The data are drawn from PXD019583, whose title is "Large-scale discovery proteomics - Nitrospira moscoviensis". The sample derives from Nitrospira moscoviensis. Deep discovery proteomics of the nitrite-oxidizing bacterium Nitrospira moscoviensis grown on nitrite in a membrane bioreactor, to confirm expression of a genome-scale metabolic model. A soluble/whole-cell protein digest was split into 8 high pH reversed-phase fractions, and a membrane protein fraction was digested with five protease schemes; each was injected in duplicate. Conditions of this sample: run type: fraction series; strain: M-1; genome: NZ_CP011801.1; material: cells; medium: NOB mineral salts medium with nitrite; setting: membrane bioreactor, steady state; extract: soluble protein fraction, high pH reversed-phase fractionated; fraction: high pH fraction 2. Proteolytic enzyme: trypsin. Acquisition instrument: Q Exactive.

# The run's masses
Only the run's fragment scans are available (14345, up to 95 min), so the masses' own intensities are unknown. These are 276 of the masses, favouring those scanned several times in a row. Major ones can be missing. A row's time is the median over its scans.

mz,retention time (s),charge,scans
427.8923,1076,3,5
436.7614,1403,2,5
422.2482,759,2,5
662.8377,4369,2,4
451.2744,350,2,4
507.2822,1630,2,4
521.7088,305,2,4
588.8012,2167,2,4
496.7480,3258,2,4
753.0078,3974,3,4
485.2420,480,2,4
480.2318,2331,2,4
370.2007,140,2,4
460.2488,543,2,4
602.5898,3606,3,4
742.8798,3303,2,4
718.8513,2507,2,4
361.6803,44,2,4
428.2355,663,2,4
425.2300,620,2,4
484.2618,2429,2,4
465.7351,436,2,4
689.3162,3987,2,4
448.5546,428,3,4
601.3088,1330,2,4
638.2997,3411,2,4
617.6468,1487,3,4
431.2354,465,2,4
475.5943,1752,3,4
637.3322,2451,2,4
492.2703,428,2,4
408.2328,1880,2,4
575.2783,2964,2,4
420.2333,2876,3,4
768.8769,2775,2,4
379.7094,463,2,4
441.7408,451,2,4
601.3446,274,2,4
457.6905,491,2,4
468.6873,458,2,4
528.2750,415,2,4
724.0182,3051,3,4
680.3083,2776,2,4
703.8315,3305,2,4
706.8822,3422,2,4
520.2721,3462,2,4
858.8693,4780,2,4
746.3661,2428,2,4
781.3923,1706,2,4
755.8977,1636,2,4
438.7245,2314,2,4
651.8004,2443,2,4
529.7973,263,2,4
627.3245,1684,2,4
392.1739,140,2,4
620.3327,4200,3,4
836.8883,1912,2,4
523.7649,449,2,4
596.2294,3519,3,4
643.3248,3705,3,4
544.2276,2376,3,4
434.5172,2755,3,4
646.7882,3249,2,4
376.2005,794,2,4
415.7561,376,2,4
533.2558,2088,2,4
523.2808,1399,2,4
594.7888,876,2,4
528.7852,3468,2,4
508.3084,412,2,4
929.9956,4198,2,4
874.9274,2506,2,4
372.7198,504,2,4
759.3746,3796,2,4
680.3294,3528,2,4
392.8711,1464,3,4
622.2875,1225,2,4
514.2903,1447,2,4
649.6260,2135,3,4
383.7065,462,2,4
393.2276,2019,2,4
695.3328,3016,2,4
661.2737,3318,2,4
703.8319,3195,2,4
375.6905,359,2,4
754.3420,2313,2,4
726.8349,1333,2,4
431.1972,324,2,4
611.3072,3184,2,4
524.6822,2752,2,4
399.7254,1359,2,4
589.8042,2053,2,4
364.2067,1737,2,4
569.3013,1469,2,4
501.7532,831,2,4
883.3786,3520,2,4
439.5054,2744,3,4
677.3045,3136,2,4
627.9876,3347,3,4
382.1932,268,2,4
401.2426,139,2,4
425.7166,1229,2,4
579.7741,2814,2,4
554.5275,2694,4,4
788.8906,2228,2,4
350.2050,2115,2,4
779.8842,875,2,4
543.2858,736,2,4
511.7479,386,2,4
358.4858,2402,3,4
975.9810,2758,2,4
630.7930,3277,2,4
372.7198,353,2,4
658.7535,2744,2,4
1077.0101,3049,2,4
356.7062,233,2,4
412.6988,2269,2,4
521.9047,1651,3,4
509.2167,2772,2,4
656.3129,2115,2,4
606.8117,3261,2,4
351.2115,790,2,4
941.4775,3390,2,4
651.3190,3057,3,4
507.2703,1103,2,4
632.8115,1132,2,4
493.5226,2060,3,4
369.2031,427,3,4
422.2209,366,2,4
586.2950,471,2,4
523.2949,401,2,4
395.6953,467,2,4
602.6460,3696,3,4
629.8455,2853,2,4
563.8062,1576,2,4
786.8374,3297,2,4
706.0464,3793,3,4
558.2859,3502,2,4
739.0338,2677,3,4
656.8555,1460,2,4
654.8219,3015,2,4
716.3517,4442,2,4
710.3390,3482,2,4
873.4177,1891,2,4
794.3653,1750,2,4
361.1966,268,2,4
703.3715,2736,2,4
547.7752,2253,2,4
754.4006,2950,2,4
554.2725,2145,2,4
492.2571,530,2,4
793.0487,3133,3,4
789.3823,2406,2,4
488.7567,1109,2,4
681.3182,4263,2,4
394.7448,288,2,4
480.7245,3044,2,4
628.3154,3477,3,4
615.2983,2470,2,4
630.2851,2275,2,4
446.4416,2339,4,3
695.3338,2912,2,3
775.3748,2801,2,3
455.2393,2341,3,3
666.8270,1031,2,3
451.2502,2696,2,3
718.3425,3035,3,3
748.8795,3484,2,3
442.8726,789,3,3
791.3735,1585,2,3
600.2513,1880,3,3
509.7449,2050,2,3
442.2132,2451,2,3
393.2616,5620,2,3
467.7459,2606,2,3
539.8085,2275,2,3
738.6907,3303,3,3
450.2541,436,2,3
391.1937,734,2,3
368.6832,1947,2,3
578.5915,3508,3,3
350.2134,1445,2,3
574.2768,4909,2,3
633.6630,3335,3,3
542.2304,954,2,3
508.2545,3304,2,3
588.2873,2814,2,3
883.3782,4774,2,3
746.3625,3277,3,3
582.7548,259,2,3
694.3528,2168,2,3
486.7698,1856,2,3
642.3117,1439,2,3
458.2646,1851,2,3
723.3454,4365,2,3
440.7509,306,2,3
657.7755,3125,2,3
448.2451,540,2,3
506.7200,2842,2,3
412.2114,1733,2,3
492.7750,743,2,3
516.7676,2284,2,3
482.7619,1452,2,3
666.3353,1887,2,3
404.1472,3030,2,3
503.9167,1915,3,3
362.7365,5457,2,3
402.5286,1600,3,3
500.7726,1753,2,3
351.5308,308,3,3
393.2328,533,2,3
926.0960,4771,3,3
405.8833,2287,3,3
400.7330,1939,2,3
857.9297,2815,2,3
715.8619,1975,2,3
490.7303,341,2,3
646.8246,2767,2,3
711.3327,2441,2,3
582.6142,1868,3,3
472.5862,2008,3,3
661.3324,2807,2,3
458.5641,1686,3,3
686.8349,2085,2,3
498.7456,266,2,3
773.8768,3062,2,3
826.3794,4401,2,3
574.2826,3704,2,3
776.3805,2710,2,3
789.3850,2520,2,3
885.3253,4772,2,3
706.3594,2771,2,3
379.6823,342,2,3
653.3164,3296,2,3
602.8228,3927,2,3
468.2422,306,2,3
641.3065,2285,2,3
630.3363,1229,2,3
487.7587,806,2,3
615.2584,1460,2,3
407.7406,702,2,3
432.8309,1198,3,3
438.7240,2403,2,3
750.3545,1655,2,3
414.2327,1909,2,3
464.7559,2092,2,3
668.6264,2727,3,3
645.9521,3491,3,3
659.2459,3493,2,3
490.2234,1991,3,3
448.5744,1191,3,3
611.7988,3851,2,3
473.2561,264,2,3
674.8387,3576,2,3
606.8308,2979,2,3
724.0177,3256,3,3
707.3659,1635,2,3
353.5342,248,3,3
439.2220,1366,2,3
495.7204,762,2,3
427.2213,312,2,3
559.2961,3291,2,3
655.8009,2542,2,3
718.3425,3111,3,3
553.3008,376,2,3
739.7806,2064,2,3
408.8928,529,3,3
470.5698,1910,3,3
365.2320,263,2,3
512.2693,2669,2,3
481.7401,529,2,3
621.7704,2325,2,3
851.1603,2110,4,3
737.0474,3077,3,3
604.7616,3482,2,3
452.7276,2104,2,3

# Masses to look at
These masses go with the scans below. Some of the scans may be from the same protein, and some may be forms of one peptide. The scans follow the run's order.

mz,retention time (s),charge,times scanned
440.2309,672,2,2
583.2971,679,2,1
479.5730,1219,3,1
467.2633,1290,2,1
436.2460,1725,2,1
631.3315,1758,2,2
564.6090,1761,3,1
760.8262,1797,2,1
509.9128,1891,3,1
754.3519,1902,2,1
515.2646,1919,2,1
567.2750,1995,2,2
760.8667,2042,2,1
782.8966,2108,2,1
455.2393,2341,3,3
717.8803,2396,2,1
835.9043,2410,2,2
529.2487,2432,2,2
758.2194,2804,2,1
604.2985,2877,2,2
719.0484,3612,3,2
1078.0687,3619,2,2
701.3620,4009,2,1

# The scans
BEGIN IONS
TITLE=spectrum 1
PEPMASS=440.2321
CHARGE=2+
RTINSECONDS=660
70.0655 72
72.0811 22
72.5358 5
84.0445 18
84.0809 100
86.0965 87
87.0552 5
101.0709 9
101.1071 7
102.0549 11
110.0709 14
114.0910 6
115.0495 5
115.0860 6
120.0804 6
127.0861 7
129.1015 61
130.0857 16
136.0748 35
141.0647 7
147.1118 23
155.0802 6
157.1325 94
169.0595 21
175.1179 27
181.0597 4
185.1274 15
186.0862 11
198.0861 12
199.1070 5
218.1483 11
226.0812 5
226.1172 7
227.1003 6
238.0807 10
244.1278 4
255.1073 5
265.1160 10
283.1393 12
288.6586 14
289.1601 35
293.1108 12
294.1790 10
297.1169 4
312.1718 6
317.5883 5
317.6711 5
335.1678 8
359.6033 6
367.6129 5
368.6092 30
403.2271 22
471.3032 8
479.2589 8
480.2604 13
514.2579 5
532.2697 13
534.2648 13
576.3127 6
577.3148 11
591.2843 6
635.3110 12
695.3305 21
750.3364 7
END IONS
Proposed peptides:
1. AIYEGQAK - 99%
Protein: Elongation factor Ts (tsf, A0A0K2GC36)
Fragment annotation:
84.04: Imm-E-18
84.08: Imm-K-17
86.10: Imm-L/I
101.07: Imm-Q
101.11: Imm-K
102.05: Imm-E
129.10: y(1)-18
130.09: y(1)-17
136.07: Imm-Y
147.11: y(1)
157.13: a(2)
185.13: b(2)
218.15: y(2)
403.23: y(4)
514.26: y(5)-18
532.27: y(5)
695.33: y(6)

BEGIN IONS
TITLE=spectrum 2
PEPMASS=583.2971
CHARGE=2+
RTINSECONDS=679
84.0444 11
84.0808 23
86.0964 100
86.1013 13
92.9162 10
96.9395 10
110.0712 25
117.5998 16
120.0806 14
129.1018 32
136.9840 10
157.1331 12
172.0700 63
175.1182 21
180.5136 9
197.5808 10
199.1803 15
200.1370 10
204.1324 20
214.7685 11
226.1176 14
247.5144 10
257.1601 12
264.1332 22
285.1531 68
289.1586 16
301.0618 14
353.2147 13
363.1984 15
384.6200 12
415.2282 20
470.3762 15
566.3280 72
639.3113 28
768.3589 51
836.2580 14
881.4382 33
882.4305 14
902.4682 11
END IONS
Proposed peptides:
1. NGLIESHNGPK - 99%
Protein: Putative Transcription factor IscR (NITMOv2_4318, A0A0K2GIK0)
Fragment annotation:
84.04: Imm-E-18
84.08: Imm-K-17
86.10: Imm-L/I
110.07: Imm-H
129.10: y(1)-18
172.07: b(2)
257.16: a(3)
285.15: b(3)
415.23: y(4)
639.31: y(6)
768.36: y(7)
881.44: y(8)

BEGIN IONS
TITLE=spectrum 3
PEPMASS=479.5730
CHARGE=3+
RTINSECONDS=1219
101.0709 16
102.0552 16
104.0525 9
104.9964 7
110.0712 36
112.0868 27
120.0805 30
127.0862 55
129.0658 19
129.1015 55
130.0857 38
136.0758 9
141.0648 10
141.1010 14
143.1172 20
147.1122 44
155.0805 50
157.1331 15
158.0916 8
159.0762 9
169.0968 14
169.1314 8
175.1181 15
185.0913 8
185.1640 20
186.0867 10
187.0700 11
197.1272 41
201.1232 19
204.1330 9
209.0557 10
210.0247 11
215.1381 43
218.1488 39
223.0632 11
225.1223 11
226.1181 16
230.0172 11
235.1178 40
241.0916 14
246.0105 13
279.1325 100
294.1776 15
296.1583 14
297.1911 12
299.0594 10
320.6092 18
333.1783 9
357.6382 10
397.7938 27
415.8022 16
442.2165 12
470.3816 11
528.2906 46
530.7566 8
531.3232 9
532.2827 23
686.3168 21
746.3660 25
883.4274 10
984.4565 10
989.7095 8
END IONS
Proposed peptides:
1. GPAVQTHNALDDAK - 99%
Protein: Exonuclease domain-containing protein (NITMOv2_2945, A0A0K2GEG1)
Fragment annotation:
101.07: Imm-Q
110.07: Imm-H
127.09: a(2)
129.10: y(1)-18
130.09: y(1)-17
147.11: y(1)
155.08: b(2)
201.12: y(2)-17
218.15: y(2)
226.12: b(3)
333.18: y(3)
442.22: y(8)^2
746.37: y(7)
883.43: y(8)
984.46: y(9)

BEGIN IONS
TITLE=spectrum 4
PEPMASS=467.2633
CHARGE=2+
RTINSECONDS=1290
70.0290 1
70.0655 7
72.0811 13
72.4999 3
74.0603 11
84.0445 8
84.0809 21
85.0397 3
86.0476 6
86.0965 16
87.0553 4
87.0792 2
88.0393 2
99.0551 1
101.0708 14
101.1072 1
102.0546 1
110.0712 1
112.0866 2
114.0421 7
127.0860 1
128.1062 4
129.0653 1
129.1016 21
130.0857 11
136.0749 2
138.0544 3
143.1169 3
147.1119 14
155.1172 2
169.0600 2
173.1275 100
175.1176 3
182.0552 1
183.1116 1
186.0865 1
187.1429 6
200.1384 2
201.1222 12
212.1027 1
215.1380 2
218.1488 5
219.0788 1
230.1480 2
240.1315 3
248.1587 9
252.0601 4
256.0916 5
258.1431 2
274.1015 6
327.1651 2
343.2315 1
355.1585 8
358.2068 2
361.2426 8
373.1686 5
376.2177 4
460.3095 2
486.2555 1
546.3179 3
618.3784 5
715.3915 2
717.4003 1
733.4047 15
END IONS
Proposed peptides:
1. TVDGTVLTK - 99%
Protein: DUF3592 domain-containing protein (NITMOv2_1065, A0A0K2G954)
Fragment annotation:
72.08: Imm-V
74.06: a(1)
84.08: Imm-K-17
86.10: Imm-L/I
88.04: Imm-D
101.11: Imm-K
129.10: y(1)-18
130.09: y(1)-17
147.11: y(1)
173.13: a(2)
183.11: b(2)-18
187.14: internal LT-28
201.12: b(2)
215.14: internal LT
230.15: y(2)-18
240.13: internal GTV-18
248.16: y(2)
256.09: internal DGT-18
258.14: internal GTV
274.10: internal DGT
343.23: y(3)-18
355.16: b(4)-18
361.24: y(3)
373.17: b(4)
460.31: y(4)
618.38: y(6)
715.39: y(7)-18
733.40: y(7)

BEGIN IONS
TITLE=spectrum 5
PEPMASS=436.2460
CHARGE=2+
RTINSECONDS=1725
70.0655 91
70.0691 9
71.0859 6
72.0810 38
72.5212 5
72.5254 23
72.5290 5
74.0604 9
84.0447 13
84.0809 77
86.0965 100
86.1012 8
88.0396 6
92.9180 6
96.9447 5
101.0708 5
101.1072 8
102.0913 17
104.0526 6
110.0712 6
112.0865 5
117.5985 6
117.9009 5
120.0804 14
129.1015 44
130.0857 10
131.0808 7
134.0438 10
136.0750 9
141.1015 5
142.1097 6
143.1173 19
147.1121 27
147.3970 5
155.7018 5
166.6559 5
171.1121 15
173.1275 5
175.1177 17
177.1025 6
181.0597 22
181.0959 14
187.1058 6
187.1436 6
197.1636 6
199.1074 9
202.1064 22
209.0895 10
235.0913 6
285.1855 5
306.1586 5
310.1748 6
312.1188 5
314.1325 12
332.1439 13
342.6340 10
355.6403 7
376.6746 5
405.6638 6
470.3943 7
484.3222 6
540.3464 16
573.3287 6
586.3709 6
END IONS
Proposed peptides:
1. KQLGLPTD - 85%
Protein: YcfA family protein (NITMOv2_2258, A0A0K2GCT3)
Fragment annotation:
70.07: Imm-P
74.06: Imm-T
84.04: Imm-Q-17
84.08: Imm-K-17
86.10: Imm-L/I
88.04: Imm-D
101.07: Imm-Q
101.11: a(1)
134.04: y(1)
235.09: y(2)
314.13: y(3)-18
332.14: y(3)
540.35: b(5)

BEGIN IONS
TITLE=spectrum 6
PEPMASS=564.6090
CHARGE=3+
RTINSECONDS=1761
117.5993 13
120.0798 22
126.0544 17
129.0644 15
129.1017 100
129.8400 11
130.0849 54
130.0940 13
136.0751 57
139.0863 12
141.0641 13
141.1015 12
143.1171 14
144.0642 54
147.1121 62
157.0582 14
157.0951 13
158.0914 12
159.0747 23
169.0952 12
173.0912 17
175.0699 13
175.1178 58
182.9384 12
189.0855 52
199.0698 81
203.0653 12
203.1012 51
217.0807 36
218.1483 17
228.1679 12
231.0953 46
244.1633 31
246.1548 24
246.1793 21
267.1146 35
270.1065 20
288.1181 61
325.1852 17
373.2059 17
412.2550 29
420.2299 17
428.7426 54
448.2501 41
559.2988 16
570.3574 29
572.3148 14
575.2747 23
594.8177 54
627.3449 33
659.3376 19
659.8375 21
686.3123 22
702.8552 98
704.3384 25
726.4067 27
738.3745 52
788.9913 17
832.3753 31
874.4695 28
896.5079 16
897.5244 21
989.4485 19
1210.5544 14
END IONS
Proposed peptides:
1. DTASEASRPTLDATTR - 99%
Protein: Carboxymuconolactone decarboxylase-like domain-containing protein (NITMOv2_4237, A0A0K2GI55)
Fragment annotation:
158.09: y(1)-17
175.12: y(1)
189.09: a(2)
199.07: b(2)-18
217.08: b(2)
270.11: b(3)-18
288.12: b(3)
448.25: y(4)
559.30: y(10)^2
594.82: y(11)^2
659.34: y(12)^2
659.84: y(12)^2+i
702.86: y(13)^2
738.37: y(14)^2

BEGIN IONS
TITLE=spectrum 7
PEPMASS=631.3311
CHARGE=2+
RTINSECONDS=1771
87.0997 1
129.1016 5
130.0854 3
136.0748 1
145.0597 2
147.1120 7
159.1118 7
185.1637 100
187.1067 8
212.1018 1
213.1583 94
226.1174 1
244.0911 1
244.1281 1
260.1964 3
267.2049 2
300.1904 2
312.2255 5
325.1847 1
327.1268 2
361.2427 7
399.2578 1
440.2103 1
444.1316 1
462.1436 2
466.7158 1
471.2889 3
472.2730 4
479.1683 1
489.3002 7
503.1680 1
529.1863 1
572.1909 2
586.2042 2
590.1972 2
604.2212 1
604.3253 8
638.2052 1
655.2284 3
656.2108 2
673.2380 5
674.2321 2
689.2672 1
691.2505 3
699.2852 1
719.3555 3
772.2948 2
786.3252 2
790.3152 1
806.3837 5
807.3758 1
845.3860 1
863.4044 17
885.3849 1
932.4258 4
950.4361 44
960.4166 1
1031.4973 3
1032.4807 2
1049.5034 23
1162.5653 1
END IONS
Proposed peptides:
1. VLVSGSDDQTIK - 99%
Protein: Uncharacterized protein (NITMOv2_3628, A0A0K2GGD6)
Fragment annotation:
129.10: y(1)-18
130.09: y(1)-17
145.06: internal SG
147.11: y(1)
159.11: internal VS-28
185.16: a(2)
187.11: internal VS
213.16: b(2)
226.12: internal VSG-18
244.09: internal DQ
244.13: internal VSG
260.20: y(2)
300.19: internal LVS
312.23: b(3)
361.24: y(3)
399.26: b(4)
466.72: y(9)-18^2
471.29: y(4)-18
472.27: y(4)-17
489.30: y(4)
604.33: y(5)
719.36: y(6)
806.38: y(7)
863.40: y(8)
932.43: y(9)-18
950.44: y(9)
1031.50: y(10)-18
1032.48: y(10)-17
1049.50: y(10)

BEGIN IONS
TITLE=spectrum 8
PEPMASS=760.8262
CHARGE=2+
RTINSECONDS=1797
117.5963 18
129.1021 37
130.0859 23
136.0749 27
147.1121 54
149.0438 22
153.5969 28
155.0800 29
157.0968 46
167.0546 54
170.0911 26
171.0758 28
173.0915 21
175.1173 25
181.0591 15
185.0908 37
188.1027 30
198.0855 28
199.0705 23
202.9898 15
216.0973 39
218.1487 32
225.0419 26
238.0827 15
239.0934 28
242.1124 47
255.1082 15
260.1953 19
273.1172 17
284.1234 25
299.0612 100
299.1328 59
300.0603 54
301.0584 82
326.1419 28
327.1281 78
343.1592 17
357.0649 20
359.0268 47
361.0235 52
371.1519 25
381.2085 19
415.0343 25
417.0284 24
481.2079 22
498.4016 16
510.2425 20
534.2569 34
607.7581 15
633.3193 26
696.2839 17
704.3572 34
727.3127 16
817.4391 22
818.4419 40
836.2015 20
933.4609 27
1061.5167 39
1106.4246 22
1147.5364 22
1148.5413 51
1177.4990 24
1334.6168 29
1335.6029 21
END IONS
Proposed peptides: no reliable match

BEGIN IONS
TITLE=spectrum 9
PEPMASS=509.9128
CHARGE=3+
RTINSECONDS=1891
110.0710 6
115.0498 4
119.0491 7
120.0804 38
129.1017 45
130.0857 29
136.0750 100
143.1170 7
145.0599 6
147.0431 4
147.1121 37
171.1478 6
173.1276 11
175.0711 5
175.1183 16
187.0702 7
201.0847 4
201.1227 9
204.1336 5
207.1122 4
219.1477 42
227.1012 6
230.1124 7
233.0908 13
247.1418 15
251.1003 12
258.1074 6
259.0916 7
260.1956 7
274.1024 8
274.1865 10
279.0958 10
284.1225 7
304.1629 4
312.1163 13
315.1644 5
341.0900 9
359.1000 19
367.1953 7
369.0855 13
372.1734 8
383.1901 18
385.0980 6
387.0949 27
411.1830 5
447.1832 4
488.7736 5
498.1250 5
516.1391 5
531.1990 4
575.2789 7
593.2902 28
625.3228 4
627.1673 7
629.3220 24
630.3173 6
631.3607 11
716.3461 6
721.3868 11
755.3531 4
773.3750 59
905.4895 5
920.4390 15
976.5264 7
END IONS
Proposed peptides:
1. YDSGEAAIKPEGYK - 90%
Protein: OmpA-like domain-containing protein (NITMOv2_0169, A0A0K2G6X2)
Fragment annotation:
129.10: y(1)-18
130.09: y(1)-17
136.08: Imm-Y
147.11: y(1)
251.10: a(2)
258.11: internal GEA
274.10: internal SGE
279.10: b(2)
284.12: internal PEG
367.20: y(3)
447.18: internal PEGY
488.77: y(9)^2
575.28: y(5)-18
593.29: y(5)
625.32: y(12)^2
721.39: y(6)
Likely also present: VFGSPEEVR [z=2] - y(1) 175.12, b(2) 247.14, y(2) 274.19, b(3) 304.16, y(5) 629.32, y(7) 773.38, y(8) 920.44

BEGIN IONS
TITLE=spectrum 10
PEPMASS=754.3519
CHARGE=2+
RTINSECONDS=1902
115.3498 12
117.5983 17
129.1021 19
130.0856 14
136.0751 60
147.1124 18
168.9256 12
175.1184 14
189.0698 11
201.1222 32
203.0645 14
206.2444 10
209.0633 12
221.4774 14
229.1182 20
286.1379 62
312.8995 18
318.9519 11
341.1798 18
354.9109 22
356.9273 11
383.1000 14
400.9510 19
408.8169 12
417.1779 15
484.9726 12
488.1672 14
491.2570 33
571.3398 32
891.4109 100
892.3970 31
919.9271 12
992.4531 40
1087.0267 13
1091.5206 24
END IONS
Proposed peptides:
1. VEGMVTPSTDQSTR - 99%
Protein: Lipoprotein (NITMOv2_1165, A0A0K2G9E7)
Fragment annotation:
175.12: y(1)
189.07: internal GM
201.12: a(2)
229.12: b(2)
286.14: b(3)
417.18: b(4)
491.26: y(4)
891.41: y(8)
992.45: y(9)
1091.52: y(10)

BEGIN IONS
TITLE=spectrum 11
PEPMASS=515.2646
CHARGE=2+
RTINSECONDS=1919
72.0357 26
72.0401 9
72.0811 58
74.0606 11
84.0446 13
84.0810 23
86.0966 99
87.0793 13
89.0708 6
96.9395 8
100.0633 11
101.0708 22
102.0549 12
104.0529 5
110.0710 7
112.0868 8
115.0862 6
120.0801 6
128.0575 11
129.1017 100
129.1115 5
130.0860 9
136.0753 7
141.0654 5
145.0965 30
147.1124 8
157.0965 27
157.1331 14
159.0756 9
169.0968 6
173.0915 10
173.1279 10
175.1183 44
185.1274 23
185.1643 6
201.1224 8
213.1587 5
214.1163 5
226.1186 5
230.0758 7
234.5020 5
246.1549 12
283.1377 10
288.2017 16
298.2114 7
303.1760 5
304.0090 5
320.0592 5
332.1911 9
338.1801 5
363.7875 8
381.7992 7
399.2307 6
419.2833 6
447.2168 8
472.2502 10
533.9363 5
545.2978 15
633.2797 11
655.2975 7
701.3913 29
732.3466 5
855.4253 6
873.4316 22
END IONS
Proposed peptides:
1. GVGDGVQELR - 90%
Protein: Addiction module killer protein (NITMOv2_0924, A0A0K2G8S4)
Fragment annotation:
72.08: Imm-V
84.04: Imm-E-18
86.10: Imm-L/I
101.07: Imm-Q
102.05: Imm-E
112.09: Imm-R-17
129.10: a(2)
129.11: Imm-R
157.10: b(2)
175.12: y(1)
214.12: b(3)
230.08: internal GDG
288.20: y(2)
399.23: y(3)-18
545.30: y(4)
701.39: y(6)
855.43: b(9)
873.43: y(8)

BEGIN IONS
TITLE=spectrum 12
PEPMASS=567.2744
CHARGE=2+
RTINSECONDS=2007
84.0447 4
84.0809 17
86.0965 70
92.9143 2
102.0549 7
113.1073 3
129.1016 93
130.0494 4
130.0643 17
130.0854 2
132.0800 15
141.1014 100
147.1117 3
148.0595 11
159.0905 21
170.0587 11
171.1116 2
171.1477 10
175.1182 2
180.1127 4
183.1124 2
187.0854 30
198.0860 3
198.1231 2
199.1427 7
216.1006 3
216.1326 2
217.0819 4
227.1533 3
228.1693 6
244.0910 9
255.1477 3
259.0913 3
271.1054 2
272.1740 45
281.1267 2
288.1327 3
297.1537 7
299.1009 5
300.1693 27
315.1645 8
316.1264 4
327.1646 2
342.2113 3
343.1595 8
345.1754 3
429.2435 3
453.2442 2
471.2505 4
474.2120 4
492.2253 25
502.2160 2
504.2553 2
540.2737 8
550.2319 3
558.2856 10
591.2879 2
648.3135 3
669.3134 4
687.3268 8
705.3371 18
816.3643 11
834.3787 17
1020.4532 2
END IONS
Proposed peptides:
1. LWEGGVKSEE - 99%
Protein: Uncharacterized protein (NITMOv2_3628, A0A0K2GGD6)
Fragment annotation:
84.04: Imm-E-18
84.08: Imm-K-17
86.10: Imm-L/I
102.05: Imm-E
130.05: y(1)-18
148.06: y(1)
159.09: Imm-W
244.09: internal EGG
259.09: y(2)-18
272.17: a(2)
300.17: b(2)
327.16: internal KSE-18
342.21: internal GGVK
343.16: internal EGGV
345.18: internal KSE
474.21: y(4)-18
492.23: y(4)
502.22: y(9)-17^2
591.29: y(5)
648.31: y(6)
687.33: y(7)-18
705.34: y(7)
816.36: y(8)-18
834.38: y(8)
1020.45: y(9)

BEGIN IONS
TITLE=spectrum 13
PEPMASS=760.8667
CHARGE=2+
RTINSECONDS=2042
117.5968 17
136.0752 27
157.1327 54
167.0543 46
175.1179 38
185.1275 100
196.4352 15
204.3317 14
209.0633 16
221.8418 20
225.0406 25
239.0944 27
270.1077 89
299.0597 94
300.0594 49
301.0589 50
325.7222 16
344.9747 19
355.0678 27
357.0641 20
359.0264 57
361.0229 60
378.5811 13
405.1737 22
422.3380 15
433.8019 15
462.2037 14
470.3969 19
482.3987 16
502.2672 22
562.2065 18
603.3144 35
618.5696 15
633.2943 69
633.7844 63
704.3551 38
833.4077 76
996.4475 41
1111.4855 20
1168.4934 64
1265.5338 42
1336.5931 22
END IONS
Proposed peptides:
1. ALAPGDYETTQQAR - 99%
Protein: Putative ABC transporter, permease component (NITMOv2_0969, A0A0K2G8X3)
Fragment annotation:
136.08: Imm-Y
157.13: a(2)
175.12: y(1)
185.13: b(2)
270.11: internal PGD
502.27: y(4)
562.21: internal PGDYE
603.31: y(5)
633.29: y(11)^2
704.36: y(6)
833.41: y(7)
996.45: y(8)
1111.49: y(9)
1168.49: y(10)
1336.59: y(12)

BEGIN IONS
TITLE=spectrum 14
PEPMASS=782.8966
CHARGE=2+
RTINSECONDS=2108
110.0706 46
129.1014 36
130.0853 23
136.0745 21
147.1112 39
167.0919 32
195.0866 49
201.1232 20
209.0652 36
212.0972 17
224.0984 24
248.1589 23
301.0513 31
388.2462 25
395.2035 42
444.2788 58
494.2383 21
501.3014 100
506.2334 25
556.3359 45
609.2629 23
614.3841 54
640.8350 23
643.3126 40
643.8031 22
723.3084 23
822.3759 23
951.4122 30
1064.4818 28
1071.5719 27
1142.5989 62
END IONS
Proposed peptides:
1. VEGHADNVEIGPSLK - 99%
Protein: OmpA-like domain-containing protein (NITMOv2_0169, A0A0K2G6X2)
Fragment annotation:
110.07: Imm-H
129.10: y(1)-18
130.09: y(1)-17
147.11: y(1)
167.09: internal GH-28
195.09: internal GH
201.12: a(2)
444.28: y(4)
494.24: b(5)
501.30: y(5)
609.26: b(6)
614.38: y(6)
723.31: b(7)
822.38: b(8)
951.41: b(9)
1064.48: b(10)
1071.57: y(10)
1142.60: y(11)

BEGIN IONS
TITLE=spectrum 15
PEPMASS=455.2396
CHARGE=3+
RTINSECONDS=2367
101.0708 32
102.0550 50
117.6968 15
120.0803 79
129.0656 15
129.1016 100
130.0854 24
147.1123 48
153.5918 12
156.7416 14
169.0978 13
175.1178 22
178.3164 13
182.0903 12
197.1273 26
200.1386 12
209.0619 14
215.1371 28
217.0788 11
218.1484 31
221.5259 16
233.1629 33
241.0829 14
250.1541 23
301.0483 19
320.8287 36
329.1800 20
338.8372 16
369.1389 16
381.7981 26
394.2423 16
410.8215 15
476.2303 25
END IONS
Proposed peptides: no confident match

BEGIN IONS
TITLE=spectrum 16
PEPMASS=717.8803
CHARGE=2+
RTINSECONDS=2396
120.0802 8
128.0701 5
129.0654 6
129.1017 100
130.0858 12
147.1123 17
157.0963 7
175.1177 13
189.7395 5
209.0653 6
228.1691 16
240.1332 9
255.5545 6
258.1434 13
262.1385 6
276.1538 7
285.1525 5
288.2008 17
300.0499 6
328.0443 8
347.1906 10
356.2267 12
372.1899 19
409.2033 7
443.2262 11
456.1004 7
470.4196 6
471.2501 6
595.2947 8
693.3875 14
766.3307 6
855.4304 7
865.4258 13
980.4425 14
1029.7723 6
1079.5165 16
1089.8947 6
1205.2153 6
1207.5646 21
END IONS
Proposed peptides:
1. VKQVDGDLYEIR - 99%
Protein: Uncharacterized protein (NITMOv2_1741, A0A0K2GB14)
Fragment annotation:
175.12: y(1)
228.17: b(2)
288.20: y(2)
356.23: b(3)
471.25: internal KQVD
595.29: y(10)-18^2
693.39: y(5)

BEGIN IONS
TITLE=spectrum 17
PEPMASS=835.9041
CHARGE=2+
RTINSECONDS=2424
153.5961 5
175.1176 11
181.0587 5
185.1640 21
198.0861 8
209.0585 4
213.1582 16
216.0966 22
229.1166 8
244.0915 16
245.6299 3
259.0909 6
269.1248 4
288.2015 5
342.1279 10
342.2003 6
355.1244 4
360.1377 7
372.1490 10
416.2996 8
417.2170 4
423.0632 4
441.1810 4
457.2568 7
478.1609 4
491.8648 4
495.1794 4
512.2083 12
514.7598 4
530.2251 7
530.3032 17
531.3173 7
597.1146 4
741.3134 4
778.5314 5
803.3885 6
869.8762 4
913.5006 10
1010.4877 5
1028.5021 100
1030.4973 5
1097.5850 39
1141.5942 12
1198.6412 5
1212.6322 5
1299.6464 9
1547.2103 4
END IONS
Proposed peptides:
1. DQQSALPQSADNQLR - 99%
Protein: Lipoprotein (NITMOv2_1165, A0A0K2G9E7)
Fragment annotation:
175.12: y(1)
216.10: a(2)
244.09: b(2)
288.20: y(2)
355.12: b(3)-17
372.15: b(3)
441.18: b(4)-18
512.21: b(5)-18
514.76: y(9)^2
530.23: b(5)
530.30: y(4)
803.39: y(7)
1010.49: y(9)-18
1028.50: y(9)
1141.59: y(10)
1212.63: y(11)
1299.65: y(12)

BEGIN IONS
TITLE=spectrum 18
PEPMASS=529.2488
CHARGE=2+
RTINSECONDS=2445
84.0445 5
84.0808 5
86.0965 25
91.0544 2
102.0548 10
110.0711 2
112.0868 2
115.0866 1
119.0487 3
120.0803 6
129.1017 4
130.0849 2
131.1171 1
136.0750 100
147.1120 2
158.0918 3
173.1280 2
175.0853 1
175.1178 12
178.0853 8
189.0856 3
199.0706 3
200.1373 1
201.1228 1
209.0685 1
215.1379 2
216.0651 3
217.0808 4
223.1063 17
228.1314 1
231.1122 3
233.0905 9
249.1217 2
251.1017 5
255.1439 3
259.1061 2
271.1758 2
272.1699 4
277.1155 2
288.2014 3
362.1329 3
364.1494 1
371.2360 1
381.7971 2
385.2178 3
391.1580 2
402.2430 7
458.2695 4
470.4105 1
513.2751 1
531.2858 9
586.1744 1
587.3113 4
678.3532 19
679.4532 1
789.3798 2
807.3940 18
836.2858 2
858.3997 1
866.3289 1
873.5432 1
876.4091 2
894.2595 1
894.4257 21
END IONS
Proposed peptides:
1. YSEFENLR - 99%
Protein: Proteasome subunit alpha (prcA, A0A0K2GH61)
Fragment annotation:
84.04: Imm-E-18
86.10: Imm-L/I
102.05: Imm-E
112.09: Imm-R-17
120.08: Imm-F
136.08: Imm-Y
158.09: y(1)-17
175.12: y(1)
189.09: internal SE-28
199.07: internal SE-18
200.14: internal NL-28
217.08: internal SE
223.11: a(2)
228.13: internal NL
233.09: b(2)-18
249.12: internal EF-28
251.10: b(2)
259.11: internal EF-18
271.18: y(2)-17
277.12: internal EF
288.20: y(2)
362.13: b(3)-18
364.15: internal SEF
385.22: y(3)-17
391.16: internal FEN
402.24: y(3)
513.28: y(4)-18
531.29: y(4)
678.35: y(5)
789.38: y(6)-18
807.39: y(6)
876.41: y(7)-18
894.43: y(7)

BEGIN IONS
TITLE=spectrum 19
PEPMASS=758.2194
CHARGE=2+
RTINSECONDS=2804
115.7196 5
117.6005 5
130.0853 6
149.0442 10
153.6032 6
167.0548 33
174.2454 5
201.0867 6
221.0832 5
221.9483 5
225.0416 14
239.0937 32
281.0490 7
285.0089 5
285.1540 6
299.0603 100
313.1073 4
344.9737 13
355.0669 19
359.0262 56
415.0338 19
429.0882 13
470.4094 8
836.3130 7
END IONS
Proposed peptides: no confident match

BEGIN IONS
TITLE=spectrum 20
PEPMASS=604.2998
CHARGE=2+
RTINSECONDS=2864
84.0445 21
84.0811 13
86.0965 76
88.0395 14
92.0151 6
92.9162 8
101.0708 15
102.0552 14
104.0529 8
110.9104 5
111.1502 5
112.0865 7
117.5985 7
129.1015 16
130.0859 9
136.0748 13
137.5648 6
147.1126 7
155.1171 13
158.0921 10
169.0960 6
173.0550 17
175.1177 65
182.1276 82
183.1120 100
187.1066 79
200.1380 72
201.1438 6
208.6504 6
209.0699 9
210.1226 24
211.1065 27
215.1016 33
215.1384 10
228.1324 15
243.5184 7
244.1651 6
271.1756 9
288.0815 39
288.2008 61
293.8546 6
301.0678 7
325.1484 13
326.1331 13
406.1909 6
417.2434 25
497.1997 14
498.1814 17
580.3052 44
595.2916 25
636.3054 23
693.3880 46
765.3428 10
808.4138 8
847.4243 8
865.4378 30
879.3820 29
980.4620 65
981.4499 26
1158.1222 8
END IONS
Compared with scan 16, this peptide measures about 227.16 Da lighter. The peaks in common include scan 16's y(1), y(2) and y(5).
Proposed peptides:
1. QVDGDLYEIR - 99%
Protein: Uncharacterized protein (NITMOv2_1741, A0A0K2GB14)
Fragment annotation:
84.04: Imm-E-18
86.10: Imm-L/I
88.04: Imm-D
101.07: a(1)
102.06: Imm-E
112.09: Imm-R-17
136.07: Imm-Y
158.09: y(1)-17
173.06: internal DG
175.12: y(1)
187.11: internal VD-28
200.14: a(2)
201.14: a(2)+i
210.12: b(2)-18
211.11: b(2)-17
215.10: internal VD
228.13: b(2)
271.18: y(2)-17
288.08: internal DGD
288.20: y(2)
325.15: b(3)-18
326.13: b(3)-17
406.19: internal LYE
417.24: y(3)
497.20: b(5)-18
498.18: b(5)-17
580.31: y(4)
595.29: precursor-18^2
693.39: y(5)
808.41: y(6)
847.42: y(7)-18
865.44: y(7)
980.46: y(8)

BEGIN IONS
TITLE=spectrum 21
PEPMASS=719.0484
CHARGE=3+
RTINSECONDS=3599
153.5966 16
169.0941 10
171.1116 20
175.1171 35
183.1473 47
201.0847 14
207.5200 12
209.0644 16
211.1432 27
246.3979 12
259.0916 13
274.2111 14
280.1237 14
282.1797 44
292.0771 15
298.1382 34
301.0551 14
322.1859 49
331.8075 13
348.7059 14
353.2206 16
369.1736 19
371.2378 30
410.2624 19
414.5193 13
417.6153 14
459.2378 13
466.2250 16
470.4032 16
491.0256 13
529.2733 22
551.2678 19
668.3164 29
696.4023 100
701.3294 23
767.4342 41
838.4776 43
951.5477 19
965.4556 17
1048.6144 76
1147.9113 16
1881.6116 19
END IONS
Proposed peptides:
1. VAAEEPAPAEAAPLAAPVEPVR - 90%
Protein: Uncharacterized protein (NITMOv2_0186, A0A0K2G6M7)
Fragment annotation:
169.09: internal PA
171.11: b(2)
175.12: y(1)
183.15: internal PL-28
201.08: internal AE
211.14: internal PL
259.09: internal EE
282.18: internal APL
298.14: internal EPA
348.71: y(6)^2
369.17: internal APAE
371.24: y(3)
466.23: internal PAPAE
668.32: b(7)
696.40: y(6)
767.43: y(7)
838.48: y(8)
951.55: y(9)
965.46: b(10)
1048.61: y(10)

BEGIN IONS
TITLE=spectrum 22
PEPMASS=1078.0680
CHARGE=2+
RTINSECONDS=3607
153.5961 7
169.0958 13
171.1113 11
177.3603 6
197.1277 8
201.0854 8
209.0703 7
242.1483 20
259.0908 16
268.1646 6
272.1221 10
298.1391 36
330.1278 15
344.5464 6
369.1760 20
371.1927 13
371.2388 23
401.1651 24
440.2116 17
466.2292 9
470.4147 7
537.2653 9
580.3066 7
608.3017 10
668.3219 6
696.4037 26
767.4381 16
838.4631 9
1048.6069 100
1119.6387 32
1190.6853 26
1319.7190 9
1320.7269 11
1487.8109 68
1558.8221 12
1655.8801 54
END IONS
Same neutral mass as scan 21, in a different charge state and at about the same time. Recurring here: scan 21's b(2), b(7), y(3), y(6), y(7), y(8) and y(10).
Proposed peptides:
1. VAAEEPAPAEAAPLAAPVEPVR - 99%
Protein: Uncharacterized protein (NITMOv2_0186, A0A0K2G6M7)
Fragment annotation:
169.10: internal PA
171.11: b(2)
197.13: internal PV
201.09: internal AE
242.15: b(3)
259.09: internal EE
268.16: internal APV
272.12: internal AAE
298.14: internal EPA
330.13: internal AEE
369.18: internal APAE
371.19: b(4)
371.24: y(3)
401.17: internal AAEE
440.21: internal PAEAA
466.23: internal PAPAE
537.27: internal PAPAEA
668.32: b(7)
696.40: y(6)
767.44: y(7)
838.46: y(8)
1048.61: y(10)
1119.64: y(11)
1190.69: y(12)
1319.72: y(13)
1320.73: y(13)+i
1487.81: y(15)
1558.82: y(16)
1655.88: b(18)

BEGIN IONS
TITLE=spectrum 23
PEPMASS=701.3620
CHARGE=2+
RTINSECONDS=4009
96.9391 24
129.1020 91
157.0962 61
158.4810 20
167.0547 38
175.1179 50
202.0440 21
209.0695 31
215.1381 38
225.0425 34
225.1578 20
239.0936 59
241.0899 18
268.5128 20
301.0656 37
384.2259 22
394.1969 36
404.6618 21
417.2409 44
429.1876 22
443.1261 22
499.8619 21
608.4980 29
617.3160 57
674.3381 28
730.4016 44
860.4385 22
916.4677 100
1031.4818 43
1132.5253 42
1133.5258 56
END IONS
Proposed peptides:
1. GVLTDGEIAELER - 99%
Protein: Pseudouridine synthase (rluB, A0A0K2G9Z3)
Fragment annotation:
129.10: a(2)
157.10: b(2)
175.12: y(1)
215.14: internal LT
417.24: y(3)
617.32: y(5)
730.40: y(6)
916.47: y(8)
1031.48: y(9)
1132.53: y(10)
1133.53: y(10)+i

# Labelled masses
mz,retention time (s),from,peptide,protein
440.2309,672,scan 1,AIYEGQAK,tsf
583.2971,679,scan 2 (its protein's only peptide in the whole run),NGLIESHNGPK,Putative Transcription factor IscR (A0A0K2GIK0) (rests on one peptide)
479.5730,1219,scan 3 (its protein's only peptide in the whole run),GPAVQTHNALDDAK,Exonuclease domain-containing protein (A0A0K2GEG1) (rests on one peptide)
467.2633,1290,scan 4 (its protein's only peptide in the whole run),TVDGTVLTK,DUF3592 domain-containing protein (A0A0K2G954) (rests on one peptide)
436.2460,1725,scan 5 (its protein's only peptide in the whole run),KQLGLPTD,YcfA family protein (A0A0K2GCT3) (rests on one peptide)
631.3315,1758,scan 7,VLVSGSDDQTIK,Uncharacterized protein (A0A0K2GGD6)
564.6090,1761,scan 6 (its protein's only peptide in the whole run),DTASEASRPTLDATTR,Carboxymuconolactone decarboxylase-like domain-containing protein (A0A0K2GI55) (rests on one peptide)
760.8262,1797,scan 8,unlabelled,-
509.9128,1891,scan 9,YDSGEAAIKPEGYK,OmpA-like domain-containing protein (A0A0K2G6X2)
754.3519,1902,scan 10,VEGMVTPSTDQSTR,Lipoprotein (A0A0K2G9E7)
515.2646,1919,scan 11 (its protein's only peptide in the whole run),GVGDGVQELR,Addiction module killer protein (A0A0K2G8S4) (rests on one peptide)
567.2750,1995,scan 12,LWEGGVKSEE,Uncharacterized protein (A0A0K2GGD6)
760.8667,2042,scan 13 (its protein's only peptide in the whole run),ALAPGDYETTQQAR,"Putative ABC transporter, permease component (A0A0K2G8X3) (rests on one peptide)"
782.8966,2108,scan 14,VEGHADNVEIGPSLK,OmpA-like domain-containing protein (A0A0K2G6X2)
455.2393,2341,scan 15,unlabelled,-
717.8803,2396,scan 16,VKQVDGDLYEIR,Uncharacterized protein (A0A0K2GB14)
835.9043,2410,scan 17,DQQSALPQSADNQLR,Lipoprotein (A0A0K2G9E7)
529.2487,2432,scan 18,YSEFENLR,prcA
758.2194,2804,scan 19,unlabelled,-
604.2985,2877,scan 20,QVDGDLYEIR,Uncharacterized protein (A0A0K2GB14)
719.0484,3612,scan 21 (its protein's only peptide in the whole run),VAAEEPAPAEAAPLAAPVEPVR,Uncharacterized protein (A0A0K2G6M7) (rests on one peptide)
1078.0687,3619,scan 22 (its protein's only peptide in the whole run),VAAEEPAPAEAAPLAAPVEPVR,Uncharacterized protein (A0A0K2G6M7) (rests on one peptide)
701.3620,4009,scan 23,GVLTDGEIAELER,rluB

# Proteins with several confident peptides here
- Scans 7 and 12: 2 peptides of Uncharacterized protein (NITMOv2_3628, A0A0K2GGD6). These scans cover residues 303-314 and 357-366 of its 366 residues.
- Scans 9 and 14: 2 peptides of OmpA-like domain-containing protein (NITMOv2_0169, A0A0K2G6X2). These scans cover residues 315-328 and 348-362 of its 519 residues.
- Scans 10 and 17: 2 peptides of Lipoprotein (NITMOv2_1165, A0A0K2G9E7). These scans cover residues 90-103 and 122-136 of its 145 residues.
- Scans 16 and 20: 2 peptides of Uncharacterized protein (NITMOv2_1741, A0A0K2GB14). These scans cover residues 112-123 of its 186 residues.